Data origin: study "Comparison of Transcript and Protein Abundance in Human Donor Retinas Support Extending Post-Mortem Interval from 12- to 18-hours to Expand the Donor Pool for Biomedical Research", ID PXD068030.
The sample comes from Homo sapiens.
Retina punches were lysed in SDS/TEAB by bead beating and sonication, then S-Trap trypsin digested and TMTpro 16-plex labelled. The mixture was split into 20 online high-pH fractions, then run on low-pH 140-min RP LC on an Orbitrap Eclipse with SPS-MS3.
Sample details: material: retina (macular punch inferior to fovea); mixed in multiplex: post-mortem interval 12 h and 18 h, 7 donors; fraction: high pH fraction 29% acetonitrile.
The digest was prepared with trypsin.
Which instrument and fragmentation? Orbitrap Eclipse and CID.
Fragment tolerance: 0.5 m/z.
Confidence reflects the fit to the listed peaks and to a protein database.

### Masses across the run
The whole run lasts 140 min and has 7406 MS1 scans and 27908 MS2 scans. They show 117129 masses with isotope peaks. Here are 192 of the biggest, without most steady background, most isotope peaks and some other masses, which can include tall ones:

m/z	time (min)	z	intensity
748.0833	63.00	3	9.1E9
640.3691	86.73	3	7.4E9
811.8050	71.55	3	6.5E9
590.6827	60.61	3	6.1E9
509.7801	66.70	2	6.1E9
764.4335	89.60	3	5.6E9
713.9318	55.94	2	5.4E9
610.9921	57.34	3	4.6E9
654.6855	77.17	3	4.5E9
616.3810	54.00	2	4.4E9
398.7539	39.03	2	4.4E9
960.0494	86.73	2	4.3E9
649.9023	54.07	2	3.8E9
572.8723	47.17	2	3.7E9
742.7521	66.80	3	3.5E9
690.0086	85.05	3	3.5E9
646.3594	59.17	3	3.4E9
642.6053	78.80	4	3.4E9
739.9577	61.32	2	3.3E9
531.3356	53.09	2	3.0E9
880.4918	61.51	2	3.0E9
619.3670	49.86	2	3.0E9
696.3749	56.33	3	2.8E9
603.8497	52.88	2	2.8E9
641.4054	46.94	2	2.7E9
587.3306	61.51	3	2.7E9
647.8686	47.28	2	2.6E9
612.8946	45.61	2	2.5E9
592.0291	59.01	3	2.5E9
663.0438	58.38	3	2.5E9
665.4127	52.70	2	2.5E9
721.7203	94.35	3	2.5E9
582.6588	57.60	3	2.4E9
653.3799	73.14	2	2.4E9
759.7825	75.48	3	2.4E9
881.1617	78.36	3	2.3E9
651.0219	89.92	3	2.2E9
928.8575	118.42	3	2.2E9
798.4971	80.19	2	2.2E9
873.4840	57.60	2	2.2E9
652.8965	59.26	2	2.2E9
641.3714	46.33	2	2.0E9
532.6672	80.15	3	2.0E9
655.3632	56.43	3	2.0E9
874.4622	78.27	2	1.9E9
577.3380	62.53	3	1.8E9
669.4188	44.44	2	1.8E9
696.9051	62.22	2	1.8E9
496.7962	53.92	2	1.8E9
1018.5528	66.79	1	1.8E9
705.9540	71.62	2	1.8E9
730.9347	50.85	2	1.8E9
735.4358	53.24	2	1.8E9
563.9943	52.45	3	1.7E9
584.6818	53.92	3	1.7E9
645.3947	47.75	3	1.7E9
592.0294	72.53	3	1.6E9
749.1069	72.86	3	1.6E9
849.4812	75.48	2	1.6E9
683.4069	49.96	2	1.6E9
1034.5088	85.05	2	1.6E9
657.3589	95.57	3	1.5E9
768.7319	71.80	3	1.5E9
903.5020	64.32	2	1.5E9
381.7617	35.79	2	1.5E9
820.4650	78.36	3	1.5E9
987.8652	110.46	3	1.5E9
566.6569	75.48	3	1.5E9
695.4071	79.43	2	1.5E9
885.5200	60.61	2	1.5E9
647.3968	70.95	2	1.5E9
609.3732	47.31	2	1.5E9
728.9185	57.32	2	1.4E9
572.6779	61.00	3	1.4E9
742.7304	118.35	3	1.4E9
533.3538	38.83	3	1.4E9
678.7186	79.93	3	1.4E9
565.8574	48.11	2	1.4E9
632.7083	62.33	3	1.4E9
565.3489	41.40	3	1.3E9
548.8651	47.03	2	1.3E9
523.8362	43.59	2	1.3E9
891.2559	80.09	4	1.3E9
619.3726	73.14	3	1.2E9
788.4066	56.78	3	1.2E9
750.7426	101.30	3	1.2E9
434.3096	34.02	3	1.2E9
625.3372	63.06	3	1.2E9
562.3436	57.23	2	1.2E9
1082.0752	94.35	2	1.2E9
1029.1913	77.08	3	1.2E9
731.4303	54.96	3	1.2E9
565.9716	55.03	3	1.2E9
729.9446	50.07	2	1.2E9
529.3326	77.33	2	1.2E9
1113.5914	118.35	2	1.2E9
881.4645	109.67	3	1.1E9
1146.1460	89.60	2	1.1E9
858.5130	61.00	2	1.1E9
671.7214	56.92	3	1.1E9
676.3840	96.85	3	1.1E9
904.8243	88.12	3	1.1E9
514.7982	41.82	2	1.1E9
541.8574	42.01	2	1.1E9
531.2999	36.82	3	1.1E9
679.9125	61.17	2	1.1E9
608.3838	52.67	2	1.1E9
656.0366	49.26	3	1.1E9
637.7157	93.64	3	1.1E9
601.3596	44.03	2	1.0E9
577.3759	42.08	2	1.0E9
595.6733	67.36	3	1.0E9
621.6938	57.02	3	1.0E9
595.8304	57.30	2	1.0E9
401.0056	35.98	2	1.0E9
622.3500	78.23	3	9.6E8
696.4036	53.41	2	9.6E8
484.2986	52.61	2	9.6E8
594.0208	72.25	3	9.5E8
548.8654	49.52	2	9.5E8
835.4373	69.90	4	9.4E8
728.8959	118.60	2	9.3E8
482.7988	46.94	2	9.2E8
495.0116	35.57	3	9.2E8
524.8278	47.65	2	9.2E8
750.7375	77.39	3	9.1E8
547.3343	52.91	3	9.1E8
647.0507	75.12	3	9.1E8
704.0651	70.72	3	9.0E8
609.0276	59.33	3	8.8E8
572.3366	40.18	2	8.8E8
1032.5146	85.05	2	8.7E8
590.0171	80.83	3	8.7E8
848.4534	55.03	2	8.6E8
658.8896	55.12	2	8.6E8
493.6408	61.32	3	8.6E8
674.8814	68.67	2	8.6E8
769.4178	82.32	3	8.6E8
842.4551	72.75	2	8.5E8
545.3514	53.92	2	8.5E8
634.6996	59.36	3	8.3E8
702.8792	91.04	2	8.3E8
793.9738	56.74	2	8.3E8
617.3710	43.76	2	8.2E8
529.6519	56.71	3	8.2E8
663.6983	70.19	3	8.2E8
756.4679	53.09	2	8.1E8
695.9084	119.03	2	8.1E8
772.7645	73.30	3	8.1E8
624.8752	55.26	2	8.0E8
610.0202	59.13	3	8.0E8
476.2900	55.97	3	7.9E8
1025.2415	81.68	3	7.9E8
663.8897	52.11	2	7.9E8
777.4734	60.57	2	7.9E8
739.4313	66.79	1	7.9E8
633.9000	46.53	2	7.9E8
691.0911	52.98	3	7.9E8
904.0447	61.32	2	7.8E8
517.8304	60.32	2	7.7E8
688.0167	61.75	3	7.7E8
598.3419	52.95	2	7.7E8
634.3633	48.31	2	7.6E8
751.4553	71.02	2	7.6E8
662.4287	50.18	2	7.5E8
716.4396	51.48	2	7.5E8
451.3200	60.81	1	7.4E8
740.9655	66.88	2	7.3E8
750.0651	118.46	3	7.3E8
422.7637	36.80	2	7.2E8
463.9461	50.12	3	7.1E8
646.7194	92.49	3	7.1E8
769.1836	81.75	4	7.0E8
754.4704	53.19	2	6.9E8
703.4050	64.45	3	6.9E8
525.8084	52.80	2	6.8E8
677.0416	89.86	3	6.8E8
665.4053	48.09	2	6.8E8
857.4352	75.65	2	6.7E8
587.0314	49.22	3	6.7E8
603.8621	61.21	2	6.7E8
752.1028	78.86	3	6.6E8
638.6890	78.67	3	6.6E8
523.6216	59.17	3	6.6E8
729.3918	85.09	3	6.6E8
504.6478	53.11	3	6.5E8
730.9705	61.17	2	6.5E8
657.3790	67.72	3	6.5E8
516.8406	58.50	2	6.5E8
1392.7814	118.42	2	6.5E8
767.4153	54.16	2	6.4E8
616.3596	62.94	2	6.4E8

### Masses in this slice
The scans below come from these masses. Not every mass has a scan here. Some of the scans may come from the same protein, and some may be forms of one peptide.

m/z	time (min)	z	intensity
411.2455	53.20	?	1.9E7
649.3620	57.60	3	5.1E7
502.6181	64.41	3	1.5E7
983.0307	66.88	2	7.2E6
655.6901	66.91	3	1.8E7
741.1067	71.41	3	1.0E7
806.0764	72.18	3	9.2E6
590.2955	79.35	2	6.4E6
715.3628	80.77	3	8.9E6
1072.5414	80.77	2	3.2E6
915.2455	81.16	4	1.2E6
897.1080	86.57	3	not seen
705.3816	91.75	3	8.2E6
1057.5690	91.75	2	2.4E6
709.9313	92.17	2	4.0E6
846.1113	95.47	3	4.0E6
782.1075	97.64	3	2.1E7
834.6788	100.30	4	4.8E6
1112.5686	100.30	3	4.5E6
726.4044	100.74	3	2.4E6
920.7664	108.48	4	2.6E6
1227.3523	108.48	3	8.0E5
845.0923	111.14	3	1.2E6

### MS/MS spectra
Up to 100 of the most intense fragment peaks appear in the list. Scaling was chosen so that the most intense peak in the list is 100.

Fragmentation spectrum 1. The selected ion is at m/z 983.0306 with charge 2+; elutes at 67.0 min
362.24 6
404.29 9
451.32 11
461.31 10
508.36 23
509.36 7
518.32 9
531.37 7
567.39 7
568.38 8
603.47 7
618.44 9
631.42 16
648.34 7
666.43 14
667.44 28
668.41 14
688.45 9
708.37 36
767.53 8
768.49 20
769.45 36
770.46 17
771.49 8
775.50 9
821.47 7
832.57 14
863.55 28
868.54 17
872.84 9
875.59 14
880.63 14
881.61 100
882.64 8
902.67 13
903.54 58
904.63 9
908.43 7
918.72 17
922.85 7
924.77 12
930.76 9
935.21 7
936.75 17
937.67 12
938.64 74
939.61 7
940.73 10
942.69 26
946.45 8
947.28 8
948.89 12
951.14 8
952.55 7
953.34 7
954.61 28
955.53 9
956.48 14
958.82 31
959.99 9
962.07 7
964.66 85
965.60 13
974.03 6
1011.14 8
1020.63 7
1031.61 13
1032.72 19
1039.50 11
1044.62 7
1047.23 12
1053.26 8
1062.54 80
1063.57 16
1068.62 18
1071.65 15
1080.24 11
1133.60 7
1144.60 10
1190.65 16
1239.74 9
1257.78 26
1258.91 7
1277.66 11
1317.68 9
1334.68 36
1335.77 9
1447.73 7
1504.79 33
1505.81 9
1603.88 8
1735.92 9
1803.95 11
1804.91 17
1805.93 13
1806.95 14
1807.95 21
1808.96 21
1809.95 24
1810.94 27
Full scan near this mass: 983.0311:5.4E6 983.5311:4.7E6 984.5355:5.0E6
Peak annotations: 451.32 y(3) | 708.37 y(5) | 821.47 y(6) | 908.43 y(7) | 1062.54 y(9) | 1133.60 y(10) | 567.39 y(10)++ | 1190.65 y(11) | 1277.66 y(12) | 1334.68 y(13) | 1447.73 y(14) | 1504.79 y(15) | 1603.88 y(16) | 362.24 b(1) | 461.31 b(2) | 518.32 b(3) | 631.42 b(4) | 688.45 b(5) | 775.50 b(6) | 832.57 b(7) | 903.54 b(8) | 1144.60 b(11) | 1257.78 b(12) | 1044.62 y(9)-H2O | 1317.68 y(13)-NH3 | 1239.74 b(12)-H2O | 603.47 a(4) | 875.59 a(8) | 974.03 precursor-H2O++ | 904.63 b(8) isotope | 1063.57 y(9) isotope | 1258.91 b(12) isotope | 1335.77 y(13) isotope | 1505.81 y(15) isotope
Best hit: [+304.2071]-GVGLGSGAPGSLPC[+57.0215]YLR (prob. 99%)
From: Progestin and adipoQ receptor family member 4 (PAQR4, Q8N4S7)

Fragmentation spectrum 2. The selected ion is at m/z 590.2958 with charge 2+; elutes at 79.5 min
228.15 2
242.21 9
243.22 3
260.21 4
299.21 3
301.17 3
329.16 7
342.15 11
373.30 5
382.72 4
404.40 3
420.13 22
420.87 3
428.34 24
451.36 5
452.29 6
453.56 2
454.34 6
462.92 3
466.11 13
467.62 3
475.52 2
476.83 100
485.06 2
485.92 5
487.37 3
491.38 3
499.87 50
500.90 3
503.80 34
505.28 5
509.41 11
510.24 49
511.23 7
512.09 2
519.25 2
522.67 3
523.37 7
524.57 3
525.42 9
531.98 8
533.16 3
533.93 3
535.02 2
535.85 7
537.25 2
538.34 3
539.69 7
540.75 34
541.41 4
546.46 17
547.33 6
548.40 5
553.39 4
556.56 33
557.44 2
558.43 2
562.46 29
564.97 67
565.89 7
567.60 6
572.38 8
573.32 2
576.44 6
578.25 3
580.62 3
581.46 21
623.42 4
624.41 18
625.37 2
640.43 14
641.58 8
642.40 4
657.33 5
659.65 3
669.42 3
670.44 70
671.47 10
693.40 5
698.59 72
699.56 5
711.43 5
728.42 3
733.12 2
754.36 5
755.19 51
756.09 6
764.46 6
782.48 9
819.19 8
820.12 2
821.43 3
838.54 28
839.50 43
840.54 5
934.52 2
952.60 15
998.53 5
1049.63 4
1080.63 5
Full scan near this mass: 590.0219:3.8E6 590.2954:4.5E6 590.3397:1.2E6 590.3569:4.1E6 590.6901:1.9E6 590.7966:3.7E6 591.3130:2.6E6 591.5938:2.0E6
Peak annotations: none made
Best hit: no confident match

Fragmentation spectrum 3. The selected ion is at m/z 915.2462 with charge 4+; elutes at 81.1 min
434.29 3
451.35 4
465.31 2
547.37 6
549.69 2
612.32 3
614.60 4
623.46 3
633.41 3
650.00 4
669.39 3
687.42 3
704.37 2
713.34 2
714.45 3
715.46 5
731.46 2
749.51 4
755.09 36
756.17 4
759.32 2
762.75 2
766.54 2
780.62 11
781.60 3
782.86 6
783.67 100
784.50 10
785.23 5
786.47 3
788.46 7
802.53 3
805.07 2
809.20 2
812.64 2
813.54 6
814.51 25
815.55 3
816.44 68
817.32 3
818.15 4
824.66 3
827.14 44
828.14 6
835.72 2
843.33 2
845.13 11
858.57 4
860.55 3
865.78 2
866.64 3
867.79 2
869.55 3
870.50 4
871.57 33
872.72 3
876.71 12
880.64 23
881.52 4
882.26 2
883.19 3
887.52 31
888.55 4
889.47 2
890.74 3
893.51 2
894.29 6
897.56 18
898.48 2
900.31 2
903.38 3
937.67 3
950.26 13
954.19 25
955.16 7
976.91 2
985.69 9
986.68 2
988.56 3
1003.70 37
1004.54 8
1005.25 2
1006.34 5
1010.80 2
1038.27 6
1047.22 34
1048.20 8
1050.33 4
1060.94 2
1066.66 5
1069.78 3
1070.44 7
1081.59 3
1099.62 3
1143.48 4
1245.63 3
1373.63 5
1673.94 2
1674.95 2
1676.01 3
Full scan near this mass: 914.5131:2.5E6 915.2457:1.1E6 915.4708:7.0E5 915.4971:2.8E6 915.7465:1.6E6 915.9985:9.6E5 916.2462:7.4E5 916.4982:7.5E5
Peak annotations: 451.35 y(1) | 755.09 y(8)++ | 783.67 y(9)++ | 827.14 y(10)++ | 876.71 y(11)++ | 950.26 y(12)++ | 985.69 y(13)++ | 547.37 b(2) | 731.46 b(4) | 860.55 b(5) | 988.56 b(6) | 1245.63 b(8) | 1373.63 b(9) | 780.62 b(10)++ | 845.13 b(11)++ | 880.64 b(12)++ | 954.19 b(13)++ | 1003.70 b(14)++ | 1047.22 b(15)++ | 871.57 b(12)-H2O++
Best hit: [+304.2071]-ELPSEQQEQWEAFVSGPLAETNK[+304.2071]K[+304.2071] (prob. 99%)
From: Serine/threonine-protein phosphatase 6 regulatory subunit 1 (PPP6R1, Q9UPN7)

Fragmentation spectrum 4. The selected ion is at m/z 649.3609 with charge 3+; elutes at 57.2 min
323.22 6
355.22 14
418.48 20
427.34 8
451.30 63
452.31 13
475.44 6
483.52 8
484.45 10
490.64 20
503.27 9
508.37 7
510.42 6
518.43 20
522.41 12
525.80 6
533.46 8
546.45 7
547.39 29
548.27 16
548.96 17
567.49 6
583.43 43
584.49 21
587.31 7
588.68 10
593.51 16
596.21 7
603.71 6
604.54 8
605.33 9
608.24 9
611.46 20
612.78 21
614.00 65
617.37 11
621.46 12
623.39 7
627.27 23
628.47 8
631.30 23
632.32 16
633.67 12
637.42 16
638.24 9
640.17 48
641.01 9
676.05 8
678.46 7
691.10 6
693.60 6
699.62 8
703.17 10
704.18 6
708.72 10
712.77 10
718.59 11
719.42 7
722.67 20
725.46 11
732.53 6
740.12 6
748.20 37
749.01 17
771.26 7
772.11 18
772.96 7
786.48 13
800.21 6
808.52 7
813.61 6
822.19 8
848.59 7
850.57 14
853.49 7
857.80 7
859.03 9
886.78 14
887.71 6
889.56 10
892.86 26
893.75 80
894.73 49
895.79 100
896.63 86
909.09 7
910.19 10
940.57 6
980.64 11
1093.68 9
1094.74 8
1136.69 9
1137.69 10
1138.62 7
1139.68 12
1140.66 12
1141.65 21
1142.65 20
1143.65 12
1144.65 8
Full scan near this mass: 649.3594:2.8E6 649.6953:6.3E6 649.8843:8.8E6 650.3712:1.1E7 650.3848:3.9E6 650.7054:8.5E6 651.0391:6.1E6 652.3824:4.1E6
Peak annotations: 503.27 y(4) | 850.57 y(7) | 605.33 y(10)++ | 484.45 b(3)++ | 548.96 b(4)++ | 722.67 b(7)++ | 786.48 b(8)++ | 822.19 b(9)++ | 886.78 b(10)++ | 808.52 a(2)
Best hit: [+304.2071]-K[+304.2071]VMEAFEQAER (prob. 85%); alternatively other (prob. 15%)
From: 2-oxoisovalerate dehydrogenase subunit alpha, mitochondrial (BCKDHA, P12694)

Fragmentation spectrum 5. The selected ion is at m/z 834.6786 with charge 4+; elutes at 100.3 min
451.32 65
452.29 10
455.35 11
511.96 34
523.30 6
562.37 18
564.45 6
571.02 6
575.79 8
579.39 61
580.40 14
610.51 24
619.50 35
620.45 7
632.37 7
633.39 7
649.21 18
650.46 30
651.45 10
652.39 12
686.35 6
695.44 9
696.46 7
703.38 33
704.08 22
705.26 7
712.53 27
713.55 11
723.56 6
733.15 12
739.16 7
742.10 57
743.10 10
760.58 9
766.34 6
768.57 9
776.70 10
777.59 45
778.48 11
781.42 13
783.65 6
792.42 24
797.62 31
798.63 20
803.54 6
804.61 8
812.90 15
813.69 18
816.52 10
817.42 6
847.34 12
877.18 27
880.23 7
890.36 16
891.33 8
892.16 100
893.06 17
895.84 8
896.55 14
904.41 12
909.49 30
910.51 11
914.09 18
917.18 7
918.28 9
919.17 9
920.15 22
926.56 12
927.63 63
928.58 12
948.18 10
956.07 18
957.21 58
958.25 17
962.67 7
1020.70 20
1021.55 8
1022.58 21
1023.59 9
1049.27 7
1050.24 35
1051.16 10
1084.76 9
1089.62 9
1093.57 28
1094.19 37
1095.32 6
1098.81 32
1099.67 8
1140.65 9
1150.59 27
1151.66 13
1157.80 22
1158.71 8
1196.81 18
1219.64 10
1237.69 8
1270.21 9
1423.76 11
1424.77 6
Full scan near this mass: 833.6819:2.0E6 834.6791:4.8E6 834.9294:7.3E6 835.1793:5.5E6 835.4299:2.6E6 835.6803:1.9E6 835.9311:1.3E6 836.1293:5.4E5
Peak annotations: 451.32 y(1) | 579.39 y(2) | 650.46 y(3) | 797.62 y(4) | 926.56 y(5) | 1140.65 y(7) | 571.02 y(7)++ | 742.10 y(11)++ | 777.59 y(12)++ | 812.90 y(13)++ | 877.18 y(14)++ | 957.21 y(15)++ | 1050.24 y(16)++ | 1093.57 y(17)++ | 1157.80 y(18)++ | 523.30 b(2) | 652.39 b(3) | 781.42 b(4) | 909.49 b(5) | 1022.58 b(6) | 511.96 b(6)++ | 1150.59 b(7) | 1237.69 b(8) | 619.50 b(8)++ | 1423.76 b(9) | 892.16 b(12)++ | 927.63 b(13)++ | 956.07 b(14)++ | 1020.70 b(15)++ | 1098.81 b(17)++ | 1270.21 b(20)++ | 562.37 y(2)-NH3 | 632.37 y(3)-H2O | 1219.64 b(8)-H2O | 1089.62 b(17)-H2O++ | 452.29 y(1) isotope | 580.40 y(2) isotope | 651.45 y(3) isotope | 798.63 y(4) isotope | 910.51 b(5) isotope | 1023.59 b(6) isotope | 1151.66 b(7) isotope | 1424.77 b(9) isotope
Best hit: [+304.2071]-AFEEQLQSWC[+57.0215]QAAGEGVTLEFAQK[+304.2071] (prob. 99%)
From: Aminoacylase-1 (ACY1, Q03154)

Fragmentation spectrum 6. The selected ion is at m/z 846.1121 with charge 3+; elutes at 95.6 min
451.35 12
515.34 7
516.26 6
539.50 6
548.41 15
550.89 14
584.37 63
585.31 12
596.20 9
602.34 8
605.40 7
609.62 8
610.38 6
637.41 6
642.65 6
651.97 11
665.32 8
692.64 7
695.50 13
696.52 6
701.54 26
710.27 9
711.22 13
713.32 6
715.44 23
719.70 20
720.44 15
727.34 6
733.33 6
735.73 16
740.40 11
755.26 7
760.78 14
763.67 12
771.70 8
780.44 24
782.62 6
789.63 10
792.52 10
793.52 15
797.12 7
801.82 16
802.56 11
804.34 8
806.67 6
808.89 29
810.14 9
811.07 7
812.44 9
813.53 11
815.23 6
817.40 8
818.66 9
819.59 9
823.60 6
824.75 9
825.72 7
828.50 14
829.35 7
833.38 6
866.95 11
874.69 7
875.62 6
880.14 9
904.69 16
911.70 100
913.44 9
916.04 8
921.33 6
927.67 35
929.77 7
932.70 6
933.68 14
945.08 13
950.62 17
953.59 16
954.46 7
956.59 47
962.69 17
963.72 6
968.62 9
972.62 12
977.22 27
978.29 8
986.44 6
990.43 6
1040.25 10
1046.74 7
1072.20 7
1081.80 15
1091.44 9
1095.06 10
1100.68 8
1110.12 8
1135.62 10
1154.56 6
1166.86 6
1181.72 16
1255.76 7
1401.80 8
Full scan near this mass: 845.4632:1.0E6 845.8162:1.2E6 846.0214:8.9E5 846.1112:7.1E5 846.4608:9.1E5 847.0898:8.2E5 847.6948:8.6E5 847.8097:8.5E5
Peak annotations: 584.37 y(5) | 715.44 y(6) | 972.62 y(8) | 1135.62 y(9) | 792.52 y(13)++ | 962.69 y(16)++ | 727.34 b(4) | 953.59 b(6) | 1100.68 b(7) | 651.97 b(9)++ | 1401.80 b(10) | 701.54 b(10)++ | 911.70 b(13)++ | 977.22 b(14)++ | 1181.72 b(18)++
Best hit: [+304.2071]-PNPNLLFSDVYQEMPAQLR (prob. 90%)
From: 2-oxoisovalerate dehydrogenase subunit alpha, mitochondrial (BCKDHA, P12694)

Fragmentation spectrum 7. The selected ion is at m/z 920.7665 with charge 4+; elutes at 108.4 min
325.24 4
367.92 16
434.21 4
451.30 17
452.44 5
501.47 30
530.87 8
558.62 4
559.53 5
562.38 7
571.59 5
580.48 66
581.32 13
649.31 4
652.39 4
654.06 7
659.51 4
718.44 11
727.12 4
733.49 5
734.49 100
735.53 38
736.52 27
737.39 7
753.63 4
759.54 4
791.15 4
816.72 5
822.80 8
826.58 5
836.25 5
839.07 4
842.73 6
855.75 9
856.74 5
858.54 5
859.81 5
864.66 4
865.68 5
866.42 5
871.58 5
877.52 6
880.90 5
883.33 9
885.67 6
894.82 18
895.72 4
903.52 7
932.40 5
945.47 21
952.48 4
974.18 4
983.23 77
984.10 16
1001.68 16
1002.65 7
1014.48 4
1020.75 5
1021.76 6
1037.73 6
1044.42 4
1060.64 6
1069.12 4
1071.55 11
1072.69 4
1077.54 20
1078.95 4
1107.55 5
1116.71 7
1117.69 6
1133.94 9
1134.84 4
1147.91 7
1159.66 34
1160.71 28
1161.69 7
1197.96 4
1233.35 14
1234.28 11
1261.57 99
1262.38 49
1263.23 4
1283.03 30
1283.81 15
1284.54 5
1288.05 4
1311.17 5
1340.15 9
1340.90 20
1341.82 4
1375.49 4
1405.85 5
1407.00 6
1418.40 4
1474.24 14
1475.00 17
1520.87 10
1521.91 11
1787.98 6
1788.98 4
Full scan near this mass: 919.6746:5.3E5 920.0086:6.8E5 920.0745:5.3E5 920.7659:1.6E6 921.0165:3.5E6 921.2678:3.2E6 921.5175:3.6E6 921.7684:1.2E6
Peak annotations: 451.30 y(1) | 734.49 y(4) | 367.92 y(4)++ | 1001.68 y(7) | 501.47 y(7)++ | 1116.71 y(8) | 1261.57 y(23)++ | 434.21 b(1) | 562.38 b(3) | 649.31 b(4) | 1060.64 b(8) | 530.87 b(8)++ | 1159.66 b(9) | 580.48 b(9)++ | 1020.75 b(19)++ | 1133.94 b(21)++ | 1233.35 b(23)++ | 1283.03 b(24)++ | 1340.15 b(25)++ | 1474.24 b(28)++ | 718.44 b(5)-H2O | 452.44 y(1) isotope | 735.53 y(4) isotope | 1002.65 y(7) isotope | 1117.69 y(8) isotope | 1160.71 b(9) isotope
Best hit: [+304.2071]-EGASSPVQVPGPVAASTEALLQAVDPGLPSVK[+304.2071] (prob. 90%)
From: Isoform 2 of Methyl-CpG-binding domain protein 1 (MBD1, Q9UIS9-2) (or a close relative)

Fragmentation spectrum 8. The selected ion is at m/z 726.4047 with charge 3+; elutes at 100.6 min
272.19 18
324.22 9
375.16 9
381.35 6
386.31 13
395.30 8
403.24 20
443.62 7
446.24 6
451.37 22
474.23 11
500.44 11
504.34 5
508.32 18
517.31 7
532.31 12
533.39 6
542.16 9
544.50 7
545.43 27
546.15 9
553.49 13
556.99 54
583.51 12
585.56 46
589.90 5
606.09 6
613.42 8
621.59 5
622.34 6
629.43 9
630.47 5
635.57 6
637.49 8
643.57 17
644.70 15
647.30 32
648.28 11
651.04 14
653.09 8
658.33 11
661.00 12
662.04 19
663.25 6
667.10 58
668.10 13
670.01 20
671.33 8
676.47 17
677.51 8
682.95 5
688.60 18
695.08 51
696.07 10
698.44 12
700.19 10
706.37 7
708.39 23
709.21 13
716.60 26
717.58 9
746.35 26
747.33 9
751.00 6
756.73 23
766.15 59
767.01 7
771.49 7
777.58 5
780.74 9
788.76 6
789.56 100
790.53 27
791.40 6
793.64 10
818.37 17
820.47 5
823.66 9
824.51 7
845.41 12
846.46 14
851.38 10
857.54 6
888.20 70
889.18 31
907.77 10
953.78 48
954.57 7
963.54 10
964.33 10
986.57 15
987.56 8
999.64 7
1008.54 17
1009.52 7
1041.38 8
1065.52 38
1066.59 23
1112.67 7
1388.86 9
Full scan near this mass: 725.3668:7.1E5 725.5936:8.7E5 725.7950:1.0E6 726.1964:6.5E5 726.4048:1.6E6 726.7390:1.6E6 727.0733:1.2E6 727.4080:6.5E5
Peak annotations: 272.19 y(2) | 403.24 y(3) | 532.31 y(4) | 647.30 y(5) | 324.22 y(5)++ | 746.35 y(6) | 845.41 y(7) | 1008.54 y(8) | 1065.52 y(9) | 589.90 y(10)++ | 1388.86 y(12) | 695.08 y(12)++ | 504.34 b(2) | 676.47 b(4) | 789.56 b(5) | 999.64 b(7) | 1112.67 b(8) | 556.99 b(8)++ | 585.56 b(9)++ | 667.10 b(10)++ | 716.60 b(11)++ | 766.15 b(12)++ | 823.66 b(13)++ | 888.20 b(14)++ | 953.78 b(15)++ | 637.49 y(11)-H2O++ | 771.49 b(5)-H2O | 648.28 y(5) isotope | 677.51 b(4) isotope | 747.33 y(6) isotope | 790.53 b(5) isotope | 1009.52 y(8) isotope | 1066.59 y(9) isotope
Best hit: [+304.2071]-AQATIPLLGYVVDEMPR (prob. 99%)
From: FYVE, RhoGEF and PH domain-containing protein 4 (FGD4, Q96M96)

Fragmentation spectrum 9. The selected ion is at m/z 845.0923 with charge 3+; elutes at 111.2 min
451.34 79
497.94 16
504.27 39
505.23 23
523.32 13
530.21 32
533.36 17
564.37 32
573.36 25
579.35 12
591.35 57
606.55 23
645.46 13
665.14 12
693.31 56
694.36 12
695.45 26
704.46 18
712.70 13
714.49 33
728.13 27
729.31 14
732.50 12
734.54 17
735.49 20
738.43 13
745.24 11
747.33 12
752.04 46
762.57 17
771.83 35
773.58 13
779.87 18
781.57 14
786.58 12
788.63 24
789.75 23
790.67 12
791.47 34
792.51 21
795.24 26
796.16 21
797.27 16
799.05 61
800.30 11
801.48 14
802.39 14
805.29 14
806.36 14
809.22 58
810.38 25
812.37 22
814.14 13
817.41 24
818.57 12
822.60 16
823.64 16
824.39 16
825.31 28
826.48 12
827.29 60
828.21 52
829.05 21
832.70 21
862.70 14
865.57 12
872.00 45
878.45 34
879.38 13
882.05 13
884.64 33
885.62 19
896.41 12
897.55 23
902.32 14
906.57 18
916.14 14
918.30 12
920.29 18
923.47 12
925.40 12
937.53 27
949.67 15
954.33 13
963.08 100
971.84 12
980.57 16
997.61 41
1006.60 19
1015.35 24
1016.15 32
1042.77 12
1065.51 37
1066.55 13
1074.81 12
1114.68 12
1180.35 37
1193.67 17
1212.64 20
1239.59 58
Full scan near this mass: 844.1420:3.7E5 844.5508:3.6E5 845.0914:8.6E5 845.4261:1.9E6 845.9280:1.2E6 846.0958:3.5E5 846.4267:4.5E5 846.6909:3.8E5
Peak annotations: 504.27 y(4) | 591.35 y(5) | 704.46 y(6) | 791.47 y(7) | 878.45 y(8) | 1193.67 y(11) | 799.05 y(15)++ | 693.31 b(3) | 824.39 b(4) | 937.53 b(5) | 1065.51 b(7) | 1212.64 b(8) | 714.49 b(10)++ | 771.83 b(11)++ | 872.00 b(13)++ | 1180.35 b(19)++ | 806.36 b(4)-H2O | 963.08 b(15)-H2O++ | 694.36 b(3) isotope | 792.51 y(7) isotope | 879.38 y(8) isotope | 1066.55 b(7) isotope
Best hit: [+304.2071]-MEQMLGAFQSDLSSISSEIR (prob. 99%)
From: Vacuolar protein sorting-associated protein 52 homolog (VPS52, Q8N1B4)

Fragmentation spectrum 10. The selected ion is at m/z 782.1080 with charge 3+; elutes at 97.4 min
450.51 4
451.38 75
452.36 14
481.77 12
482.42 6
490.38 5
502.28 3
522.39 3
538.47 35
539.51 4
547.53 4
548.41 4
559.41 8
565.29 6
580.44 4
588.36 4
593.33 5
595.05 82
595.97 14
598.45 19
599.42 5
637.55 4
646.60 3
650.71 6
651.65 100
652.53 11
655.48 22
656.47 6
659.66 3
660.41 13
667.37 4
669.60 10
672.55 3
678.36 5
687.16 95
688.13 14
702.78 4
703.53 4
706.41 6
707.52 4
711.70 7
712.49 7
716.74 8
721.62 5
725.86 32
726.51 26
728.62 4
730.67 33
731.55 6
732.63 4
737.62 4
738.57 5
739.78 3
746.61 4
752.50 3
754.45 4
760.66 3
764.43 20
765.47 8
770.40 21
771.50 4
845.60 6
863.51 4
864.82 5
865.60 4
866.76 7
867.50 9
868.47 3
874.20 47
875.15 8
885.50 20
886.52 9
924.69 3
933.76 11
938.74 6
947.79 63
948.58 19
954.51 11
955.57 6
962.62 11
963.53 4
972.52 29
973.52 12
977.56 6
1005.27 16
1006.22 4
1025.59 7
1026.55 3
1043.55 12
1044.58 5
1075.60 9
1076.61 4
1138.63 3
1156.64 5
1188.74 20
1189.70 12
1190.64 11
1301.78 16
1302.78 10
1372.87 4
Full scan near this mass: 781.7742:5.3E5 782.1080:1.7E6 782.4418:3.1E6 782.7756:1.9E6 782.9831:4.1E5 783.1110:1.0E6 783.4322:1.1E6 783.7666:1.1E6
Peak annotations: 451.38 y(1) | 598.45 y(2) | 655.48 y(3) | 770.40 y(4) | 885.50 y(5) | 972.52 y(6) | 1043.55 y(7) | 1156.64 y(8) | 490.38 b(2) | 863.51 b(5) | 962.62 b(6) | 481.77 b(6)++ | 1075.60 b(7) | 538.47 b(7)++ | 1188.74 b(8) | 595.05 b(8)++ | 1301.78 b(9) | 651.65 b(9)++ | 1372.87 b(10) | 687.16 b(10)++ | 730.67 b(11)++ | 874.20 b(14)++ | 947.79 b(15)++ | 580.44 y(2)-H2O | 752.50 y(4)-H2O | 867.50 y(5)-H2O | 954.51 y(6)-H2O | 1025.59 y(7)-H2O | 559.41 a(3) | 452.36 y(1) isotope | 599.42 y(2) isotope | 656.47 y(3) isotope | 771.50 y(4) isotope | 886.52 y(5) isotope | 963.53 b(6) isotope | 973.52 y(6) isotope | 1044.58 y(7) isotope | 1076.61 b(7) isotope | 1189.70 b(8) isotope | 1302.78 b(9) isotope
Best hit: [+304.2071]-GQPFEVLIIASDDGFK[+304.2071] (prob. 99%)
From: Galectin-7 (LGALS7, P47929)

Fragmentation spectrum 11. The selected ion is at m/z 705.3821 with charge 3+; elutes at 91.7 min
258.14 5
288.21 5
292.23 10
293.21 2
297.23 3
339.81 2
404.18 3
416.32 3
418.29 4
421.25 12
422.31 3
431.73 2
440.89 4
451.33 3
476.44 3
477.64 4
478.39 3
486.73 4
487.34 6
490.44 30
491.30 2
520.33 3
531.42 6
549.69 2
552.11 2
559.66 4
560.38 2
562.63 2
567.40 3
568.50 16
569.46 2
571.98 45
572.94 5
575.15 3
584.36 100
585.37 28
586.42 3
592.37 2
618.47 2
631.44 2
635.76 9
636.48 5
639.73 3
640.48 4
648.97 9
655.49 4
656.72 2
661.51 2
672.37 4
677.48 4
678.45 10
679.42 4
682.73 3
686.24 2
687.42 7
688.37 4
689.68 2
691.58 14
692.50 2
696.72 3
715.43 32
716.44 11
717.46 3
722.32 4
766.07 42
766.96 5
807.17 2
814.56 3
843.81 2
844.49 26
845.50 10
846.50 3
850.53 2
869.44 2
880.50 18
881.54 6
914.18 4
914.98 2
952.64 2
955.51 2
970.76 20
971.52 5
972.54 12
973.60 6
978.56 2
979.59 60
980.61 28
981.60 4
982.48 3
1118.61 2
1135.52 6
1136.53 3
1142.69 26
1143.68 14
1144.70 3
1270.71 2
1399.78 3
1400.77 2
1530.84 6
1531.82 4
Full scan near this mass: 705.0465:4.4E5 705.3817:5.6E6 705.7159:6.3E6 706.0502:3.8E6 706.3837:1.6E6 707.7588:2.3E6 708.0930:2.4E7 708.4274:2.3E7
Compared with scan 6, the neutral mass is about 422.19 Da lighter. Recurring here: scan 6's y(5), y(6), y(8) and y(9). Moved by the same mass, divided by the ion's charge: that scan's b(6) to 531.42 (b(2) here), b(7) to 678.45 (b(3) here), b(10) to 979.59 (b(6) here), b(10)++ to 490.44 (b(6)++ here), b(14)++ to 766.07 (b(10)++ here).
Peak annotations: 288.21 y(2) | 416.32 y(3) | 487.34 y(4) | 584.36 y(5) | 715.43 y(6) | 844.49 y(7) | 972.54 y(8) | 486.73 y(8)++ | 1135.52 y(9) | 568.50 y(9)++ | 418.29 b(1) | 531.42 b(2) | 678.45 b(3) | 880.50 b(5) | 979.59 b(6) | 490.44 b(6)++ | 1142.69 b(7) | 571.98 b(7)++ | 1270.71 b(8) | 635.76 b(8)++ | 1399.78 b(9) | 1530.84 b(10) | 766.07 b(10)++ | 814.56 b(11)++ | 914.18 b(13)++ | 970.76 b(14)++ | 567.40 y(5)-NH3 | 955.51 y(8)-NH3 | 1118.61 y(9)-NH3 | 691.58 b(9)-H2O++ | 585.37 y(5) isotope | 679.42 b(3) isotope | 716.44 y(6) isotope | 845.50 y(7) isotope | 881.54 b(5) isotope | 973.60 y(8) isotope | 980.61 b(6) isotope | 1136.53 y(9) isotope | 1143.68 b(7) isotope | 1400.77 b(9) isotope | 1531.82 b(10) isotope
Best hit: [+304.2071]-LLFSDVYQEMPAQLR (prob. 99%)
From: 2-oxoisovalerate dehydrogenase subunit alpha, mitochondrial (BCKDHA, P12694)

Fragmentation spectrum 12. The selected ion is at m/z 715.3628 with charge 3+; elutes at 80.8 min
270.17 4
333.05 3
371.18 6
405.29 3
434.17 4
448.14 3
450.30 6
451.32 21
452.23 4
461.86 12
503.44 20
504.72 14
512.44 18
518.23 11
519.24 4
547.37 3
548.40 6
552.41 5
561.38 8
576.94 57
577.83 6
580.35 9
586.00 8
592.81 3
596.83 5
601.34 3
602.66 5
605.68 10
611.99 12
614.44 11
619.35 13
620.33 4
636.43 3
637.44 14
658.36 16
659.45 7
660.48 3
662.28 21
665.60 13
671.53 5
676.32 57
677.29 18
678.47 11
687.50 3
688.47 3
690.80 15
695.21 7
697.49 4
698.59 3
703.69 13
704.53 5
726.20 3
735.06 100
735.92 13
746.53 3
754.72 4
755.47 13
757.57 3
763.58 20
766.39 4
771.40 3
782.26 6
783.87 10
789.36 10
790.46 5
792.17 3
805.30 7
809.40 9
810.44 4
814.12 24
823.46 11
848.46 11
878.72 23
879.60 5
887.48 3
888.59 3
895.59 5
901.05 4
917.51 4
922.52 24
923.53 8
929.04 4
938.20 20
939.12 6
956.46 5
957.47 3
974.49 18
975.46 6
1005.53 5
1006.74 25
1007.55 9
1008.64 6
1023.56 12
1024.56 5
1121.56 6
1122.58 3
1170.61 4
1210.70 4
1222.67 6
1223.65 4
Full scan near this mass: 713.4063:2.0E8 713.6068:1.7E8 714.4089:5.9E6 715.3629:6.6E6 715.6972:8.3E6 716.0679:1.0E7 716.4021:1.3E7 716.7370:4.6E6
Peak annotations: 270.17 y(2) | 371.18 y(3) | 518.23 y(4) | 619.35 y(5) | 676.32 y(6) | 789.36 y(7) | 917.51 y(8) | 974.49 y(9) | 1121.56 y(10) | 561.38 y(10)++ | 1222.67 y(11) | 611.99 y(11)++ | 809.40 b(4) | 922.52 b(5) | 1023.56 b(6) | 1170.61 b(7) | 614.44 b(8)++ | 735.06 b(10)++ | 763.58 b(11)++ | 814.12 b(12)++ | 938.20 b(14)++ | 1006.74 b(15)++ | 658.36 y(6)-H2O | 771.40 y(7)-H2O | 1005.53 b(6)-H2O | 878.72 b(13)-H2O++ | 519.24 y(4) isotope | 620.33 y(5) isotope | 659.45 y(6)-H2O isotope | 677.29 y(6) isotope | 790.46 y(7) isotope | 810.44 b(4) isotope | 923.53 b(5) isotope | 975.46 y(9) isotope | 1024.56 b(6) isotope | 1122.58 y(10) isotope | 1223.65 y(11) isotope
Best hit: [+304.2071]-FNENITFGQLGTFTHN (prob. 99%)
From: Uncharacterized protein KIAA0513 (KIAA0513, O60268)

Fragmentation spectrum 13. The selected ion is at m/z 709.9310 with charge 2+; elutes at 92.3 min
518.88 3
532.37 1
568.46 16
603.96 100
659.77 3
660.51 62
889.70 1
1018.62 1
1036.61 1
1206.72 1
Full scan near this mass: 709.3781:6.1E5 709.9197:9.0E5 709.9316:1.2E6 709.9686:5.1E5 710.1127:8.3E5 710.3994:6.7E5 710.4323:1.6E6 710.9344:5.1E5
Peak annotations: 1018.62 b(7)
Best hit: [+304.2071]-AAEIITDLLR (prob. 55%); alternatively other (prob. 45%)
From: Far upstream element-binding protein 1 (FUBP1, Q96AE4), if the peptide is right

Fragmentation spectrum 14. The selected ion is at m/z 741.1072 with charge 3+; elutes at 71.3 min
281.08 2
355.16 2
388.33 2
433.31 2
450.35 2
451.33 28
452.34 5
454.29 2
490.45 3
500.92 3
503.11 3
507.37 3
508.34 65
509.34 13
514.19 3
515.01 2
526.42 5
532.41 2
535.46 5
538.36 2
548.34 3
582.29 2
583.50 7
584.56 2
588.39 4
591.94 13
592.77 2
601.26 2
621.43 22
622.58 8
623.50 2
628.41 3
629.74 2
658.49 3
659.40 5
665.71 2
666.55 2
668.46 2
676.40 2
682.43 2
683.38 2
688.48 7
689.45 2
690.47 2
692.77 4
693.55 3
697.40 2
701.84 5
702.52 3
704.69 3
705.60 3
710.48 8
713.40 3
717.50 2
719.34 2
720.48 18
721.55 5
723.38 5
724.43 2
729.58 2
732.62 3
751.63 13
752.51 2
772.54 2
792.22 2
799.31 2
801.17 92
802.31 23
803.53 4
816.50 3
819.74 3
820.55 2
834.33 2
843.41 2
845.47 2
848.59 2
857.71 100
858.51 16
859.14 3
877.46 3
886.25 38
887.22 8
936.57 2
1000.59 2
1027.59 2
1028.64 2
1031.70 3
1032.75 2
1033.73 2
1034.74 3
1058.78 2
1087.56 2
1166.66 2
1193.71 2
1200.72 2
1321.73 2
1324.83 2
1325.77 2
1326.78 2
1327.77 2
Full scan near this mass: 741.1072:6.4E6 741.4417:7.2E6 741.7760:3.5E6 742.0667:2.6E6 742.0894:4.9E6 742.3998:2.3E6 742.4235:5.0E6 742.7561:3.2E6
Peak annotations: 451.33 y(1) | 508.34 y(2) | 621.43 y(3) | 720.48 y(4) | 710.48 y(11)++ | 532.41 b(2) | 688.48 b(4) | 1000.59 b(7) | 1087.56 b(8) | 1200.72 b(9) | 658.49 b(10)++ | 751.63 b(12)++ | 801.17 b(13)++ | 857.71 b(14)++ | 886.25 b(15)++ | 591.94 b(9)-H2O++ | 452.34 y(1) isotope | 509.34 y(2) isotope | 622.58 y(3) isotope | 689.45 b(4) isotope | 721.55 y(4) isotope
Best hit: [+304.2071]-QVGVNPTSIDSVVIGK[+304.2071] (prob. 99%)
From: Aprataxin (APTX, Q7Z2E3)

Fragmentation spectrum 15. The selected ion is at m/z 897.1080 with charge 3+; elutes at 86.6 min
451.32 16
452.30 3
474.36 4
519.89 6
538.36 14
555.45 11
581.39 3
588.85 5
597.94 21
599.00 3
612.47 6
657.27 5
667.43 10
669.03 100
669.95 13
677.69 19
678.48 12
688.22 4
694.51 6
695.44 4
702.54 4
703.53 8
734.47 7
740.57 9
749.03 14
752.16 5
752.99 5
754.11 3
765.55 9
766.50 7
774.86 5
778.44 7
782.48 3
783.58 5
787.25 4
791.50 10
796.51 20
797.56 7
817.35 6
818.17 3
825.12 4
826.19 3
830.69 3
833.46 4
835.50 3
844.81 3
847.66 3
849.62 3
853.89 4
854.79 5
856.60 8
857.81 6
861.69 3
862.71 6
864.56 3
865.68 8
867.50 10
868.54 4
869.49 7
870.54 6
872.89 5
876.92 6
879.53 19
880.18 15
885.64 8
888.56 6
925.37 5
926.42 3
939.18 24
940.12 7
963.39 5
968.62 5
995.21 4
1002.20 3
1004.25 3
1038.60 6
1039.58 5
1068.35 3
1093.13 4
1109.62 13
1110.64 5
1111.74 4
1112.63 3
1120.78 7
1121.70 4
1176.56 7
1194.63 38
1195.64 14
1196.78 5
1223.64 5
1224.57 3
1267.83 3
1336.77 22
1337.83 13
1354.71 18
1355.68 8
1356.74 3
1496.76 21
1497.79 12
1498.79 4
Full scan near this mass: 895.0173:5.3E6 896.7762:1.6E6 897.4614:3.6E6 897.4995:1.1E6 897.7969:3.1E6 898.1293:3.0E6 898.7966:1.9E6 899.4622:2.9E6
Peak annotations: none made
Best hit: no confident match

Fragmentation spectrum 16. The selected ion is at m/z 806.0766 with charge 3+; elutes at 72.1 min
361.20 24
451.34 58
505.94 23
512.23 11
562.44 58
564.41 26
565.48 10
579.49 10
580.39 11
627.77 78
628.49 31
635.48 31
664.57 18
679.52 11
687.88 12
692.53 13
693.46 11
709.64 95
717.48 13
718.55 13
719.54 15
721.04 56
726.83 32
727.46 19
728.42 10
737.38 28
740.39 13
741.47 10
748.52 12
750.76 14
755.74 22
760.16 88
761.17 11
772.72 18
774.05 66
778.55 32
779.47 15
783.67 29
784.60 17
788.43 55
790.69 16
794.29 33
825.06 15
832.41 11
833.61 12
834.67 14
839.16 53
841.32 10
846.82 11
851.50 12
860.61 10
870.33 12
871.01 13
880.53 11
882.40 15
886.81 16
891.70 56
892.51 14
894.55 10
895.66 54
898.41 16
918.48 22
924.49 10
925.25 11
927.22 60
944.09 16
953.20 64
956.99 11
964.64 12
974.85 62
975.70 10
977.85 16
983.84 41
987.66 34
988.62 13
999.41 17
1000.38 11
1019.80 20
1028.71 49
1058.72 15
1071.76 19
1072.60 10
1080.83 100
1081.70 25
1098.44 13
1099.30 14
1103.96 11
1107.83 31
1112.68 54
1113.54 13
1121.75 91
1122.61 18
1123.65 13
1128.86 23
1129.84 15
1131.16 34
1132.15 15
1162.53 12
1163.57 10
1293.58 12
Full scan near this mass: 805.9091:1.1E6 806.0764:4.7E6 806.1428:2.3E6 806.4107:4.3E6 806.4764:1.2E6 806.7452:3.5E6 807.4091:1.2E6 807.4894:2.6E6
Peak annotations: 361.20 y(2) | 512.23 y(3) | 740.39 y(5) | 841.32 y(6) | 898.41 y(7) | 999.41 y(8) | 1162.53 y(9) | 1293.58 y(10) | 737.38 b(1) | 505.94 b(4)++ | 562.44 b(5)++ | 760.16 b(8)++ | 788.43 b(9)++ | 839.16 b(10)++ | 953.20 b(12)++ | 1028.71 b(13)++ | 1121.75 b(14)++ | 709.64 b(7)++ or a(1) | 895.66 b(3) or b(11)++ | 1000.38 y(8) isotope | 1163.57 y(9) isotope
Best hit: [+304.2071]-K[+304.2071]GTDIMYTGTLDC[+47.9847]WR (prob. 90%)
From: ADP/ATP translocase 2 (SLC25A5, P05141)

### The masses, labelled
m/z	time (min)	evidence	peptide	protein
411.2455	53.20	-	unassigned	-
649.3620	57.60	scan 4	[+304.2071]-K[+304.2071]VMEAFEQAER	BCKDHA
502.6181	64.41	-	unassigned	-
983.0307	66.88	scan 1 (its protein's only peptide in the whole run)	[+304.2071]-GVGLGSGAPGSLPC[+57.0215]YLR	PAQR4 (rests on one peptide)
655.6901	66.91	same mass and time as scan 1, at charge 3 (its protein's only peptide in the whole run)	[+304.2071]-GVGLGSGAPGSLPC[+57.0215]YLR	PAQR4 (rests on one peptide)
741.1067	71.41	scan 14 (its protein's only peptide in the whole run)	[+304.2071]-QVGVNPTSIDSVVIGK[+304.2071]	APTX (rests on one peptide)
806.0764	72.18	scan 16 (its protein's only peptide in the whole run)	[+304.2071]-K[+304.2071]GTDIMYTGTLDC[+47.9847]WR	SLC25A5 (rests on one peptide)
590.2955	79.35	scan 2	unassigned	-
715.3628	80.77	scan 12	[+304.2071]-FNENITFGQLGTFTHN	KIAA0513
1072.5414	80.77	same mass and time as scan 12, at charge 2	[+304.2071]-FNENITFGQLGTFTHN	KIAA0513
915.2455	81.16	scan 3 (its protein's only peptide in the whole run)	[+304.2071]-ELPSEQQEQWEAFVSGPLAETNK[+304.2071]K[+304.2071]	PPP6R1 (rests on one peptide)
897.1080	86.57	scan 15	unassigned	-
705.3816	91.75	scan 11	[+304.2071]-LLFSDVYQEMPAQLR	BCKDHA
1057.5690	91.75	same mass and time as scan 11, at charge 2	[+304.2071]-LLFSDVYQEMPAQLR	BCKDHA
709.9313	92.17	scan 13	[+304.2071]-AAEIITDLLR (uncertain)	FUBP1, if the peptide is right
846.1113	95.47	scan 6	[+304.2071]-PNPNLLFSDVYQEMPAQLR	BCKDHA
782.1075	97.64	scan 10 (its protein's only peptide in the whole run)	[+304.2071]-GQPFEVLIIASDDGFK[+304.2071]	LGALS7 (rests on one peptide)
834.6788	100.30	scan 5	[+304.2071]-AFEEQLQSWC[+57.0215]QAAGEGVTLEFAQK[+304.2071]	ACY1
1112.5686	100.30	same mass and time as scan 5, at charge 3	[+304.2071]-AFEEQLQSWC[+57.0215]QAAGEGVTLEFAQK[+304.2071]	ACY1
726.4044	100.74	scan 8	[+304.2071]-AQATIPLLGYVVDEMPR	FGD4
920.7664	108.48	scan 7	[+304.2071]-EGASSPVQVPGPVAASTEALLQAVDPGLPSVK[+304.2071]	MBD1 (or a close relative)
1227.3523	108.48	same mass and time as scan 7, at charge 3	[+304.2071]-EGASSPVQVPGPVAASTEALLQAVDPGLPSVK[+304.2071]	MBD1 (or a close relative)
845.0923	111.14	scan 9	[+304.2071]-MEQMLGAFQSDLSSISSEIR	VPS52

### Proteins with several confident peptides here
- Scans 4, 6 and 11: 3 peptides of 2-oxoisovalerate dehydrogenase subunit alpha, mitochondrial (BCKDHA, P12694). These scans cover residues 389-399 and 403-421 of its 445 residues.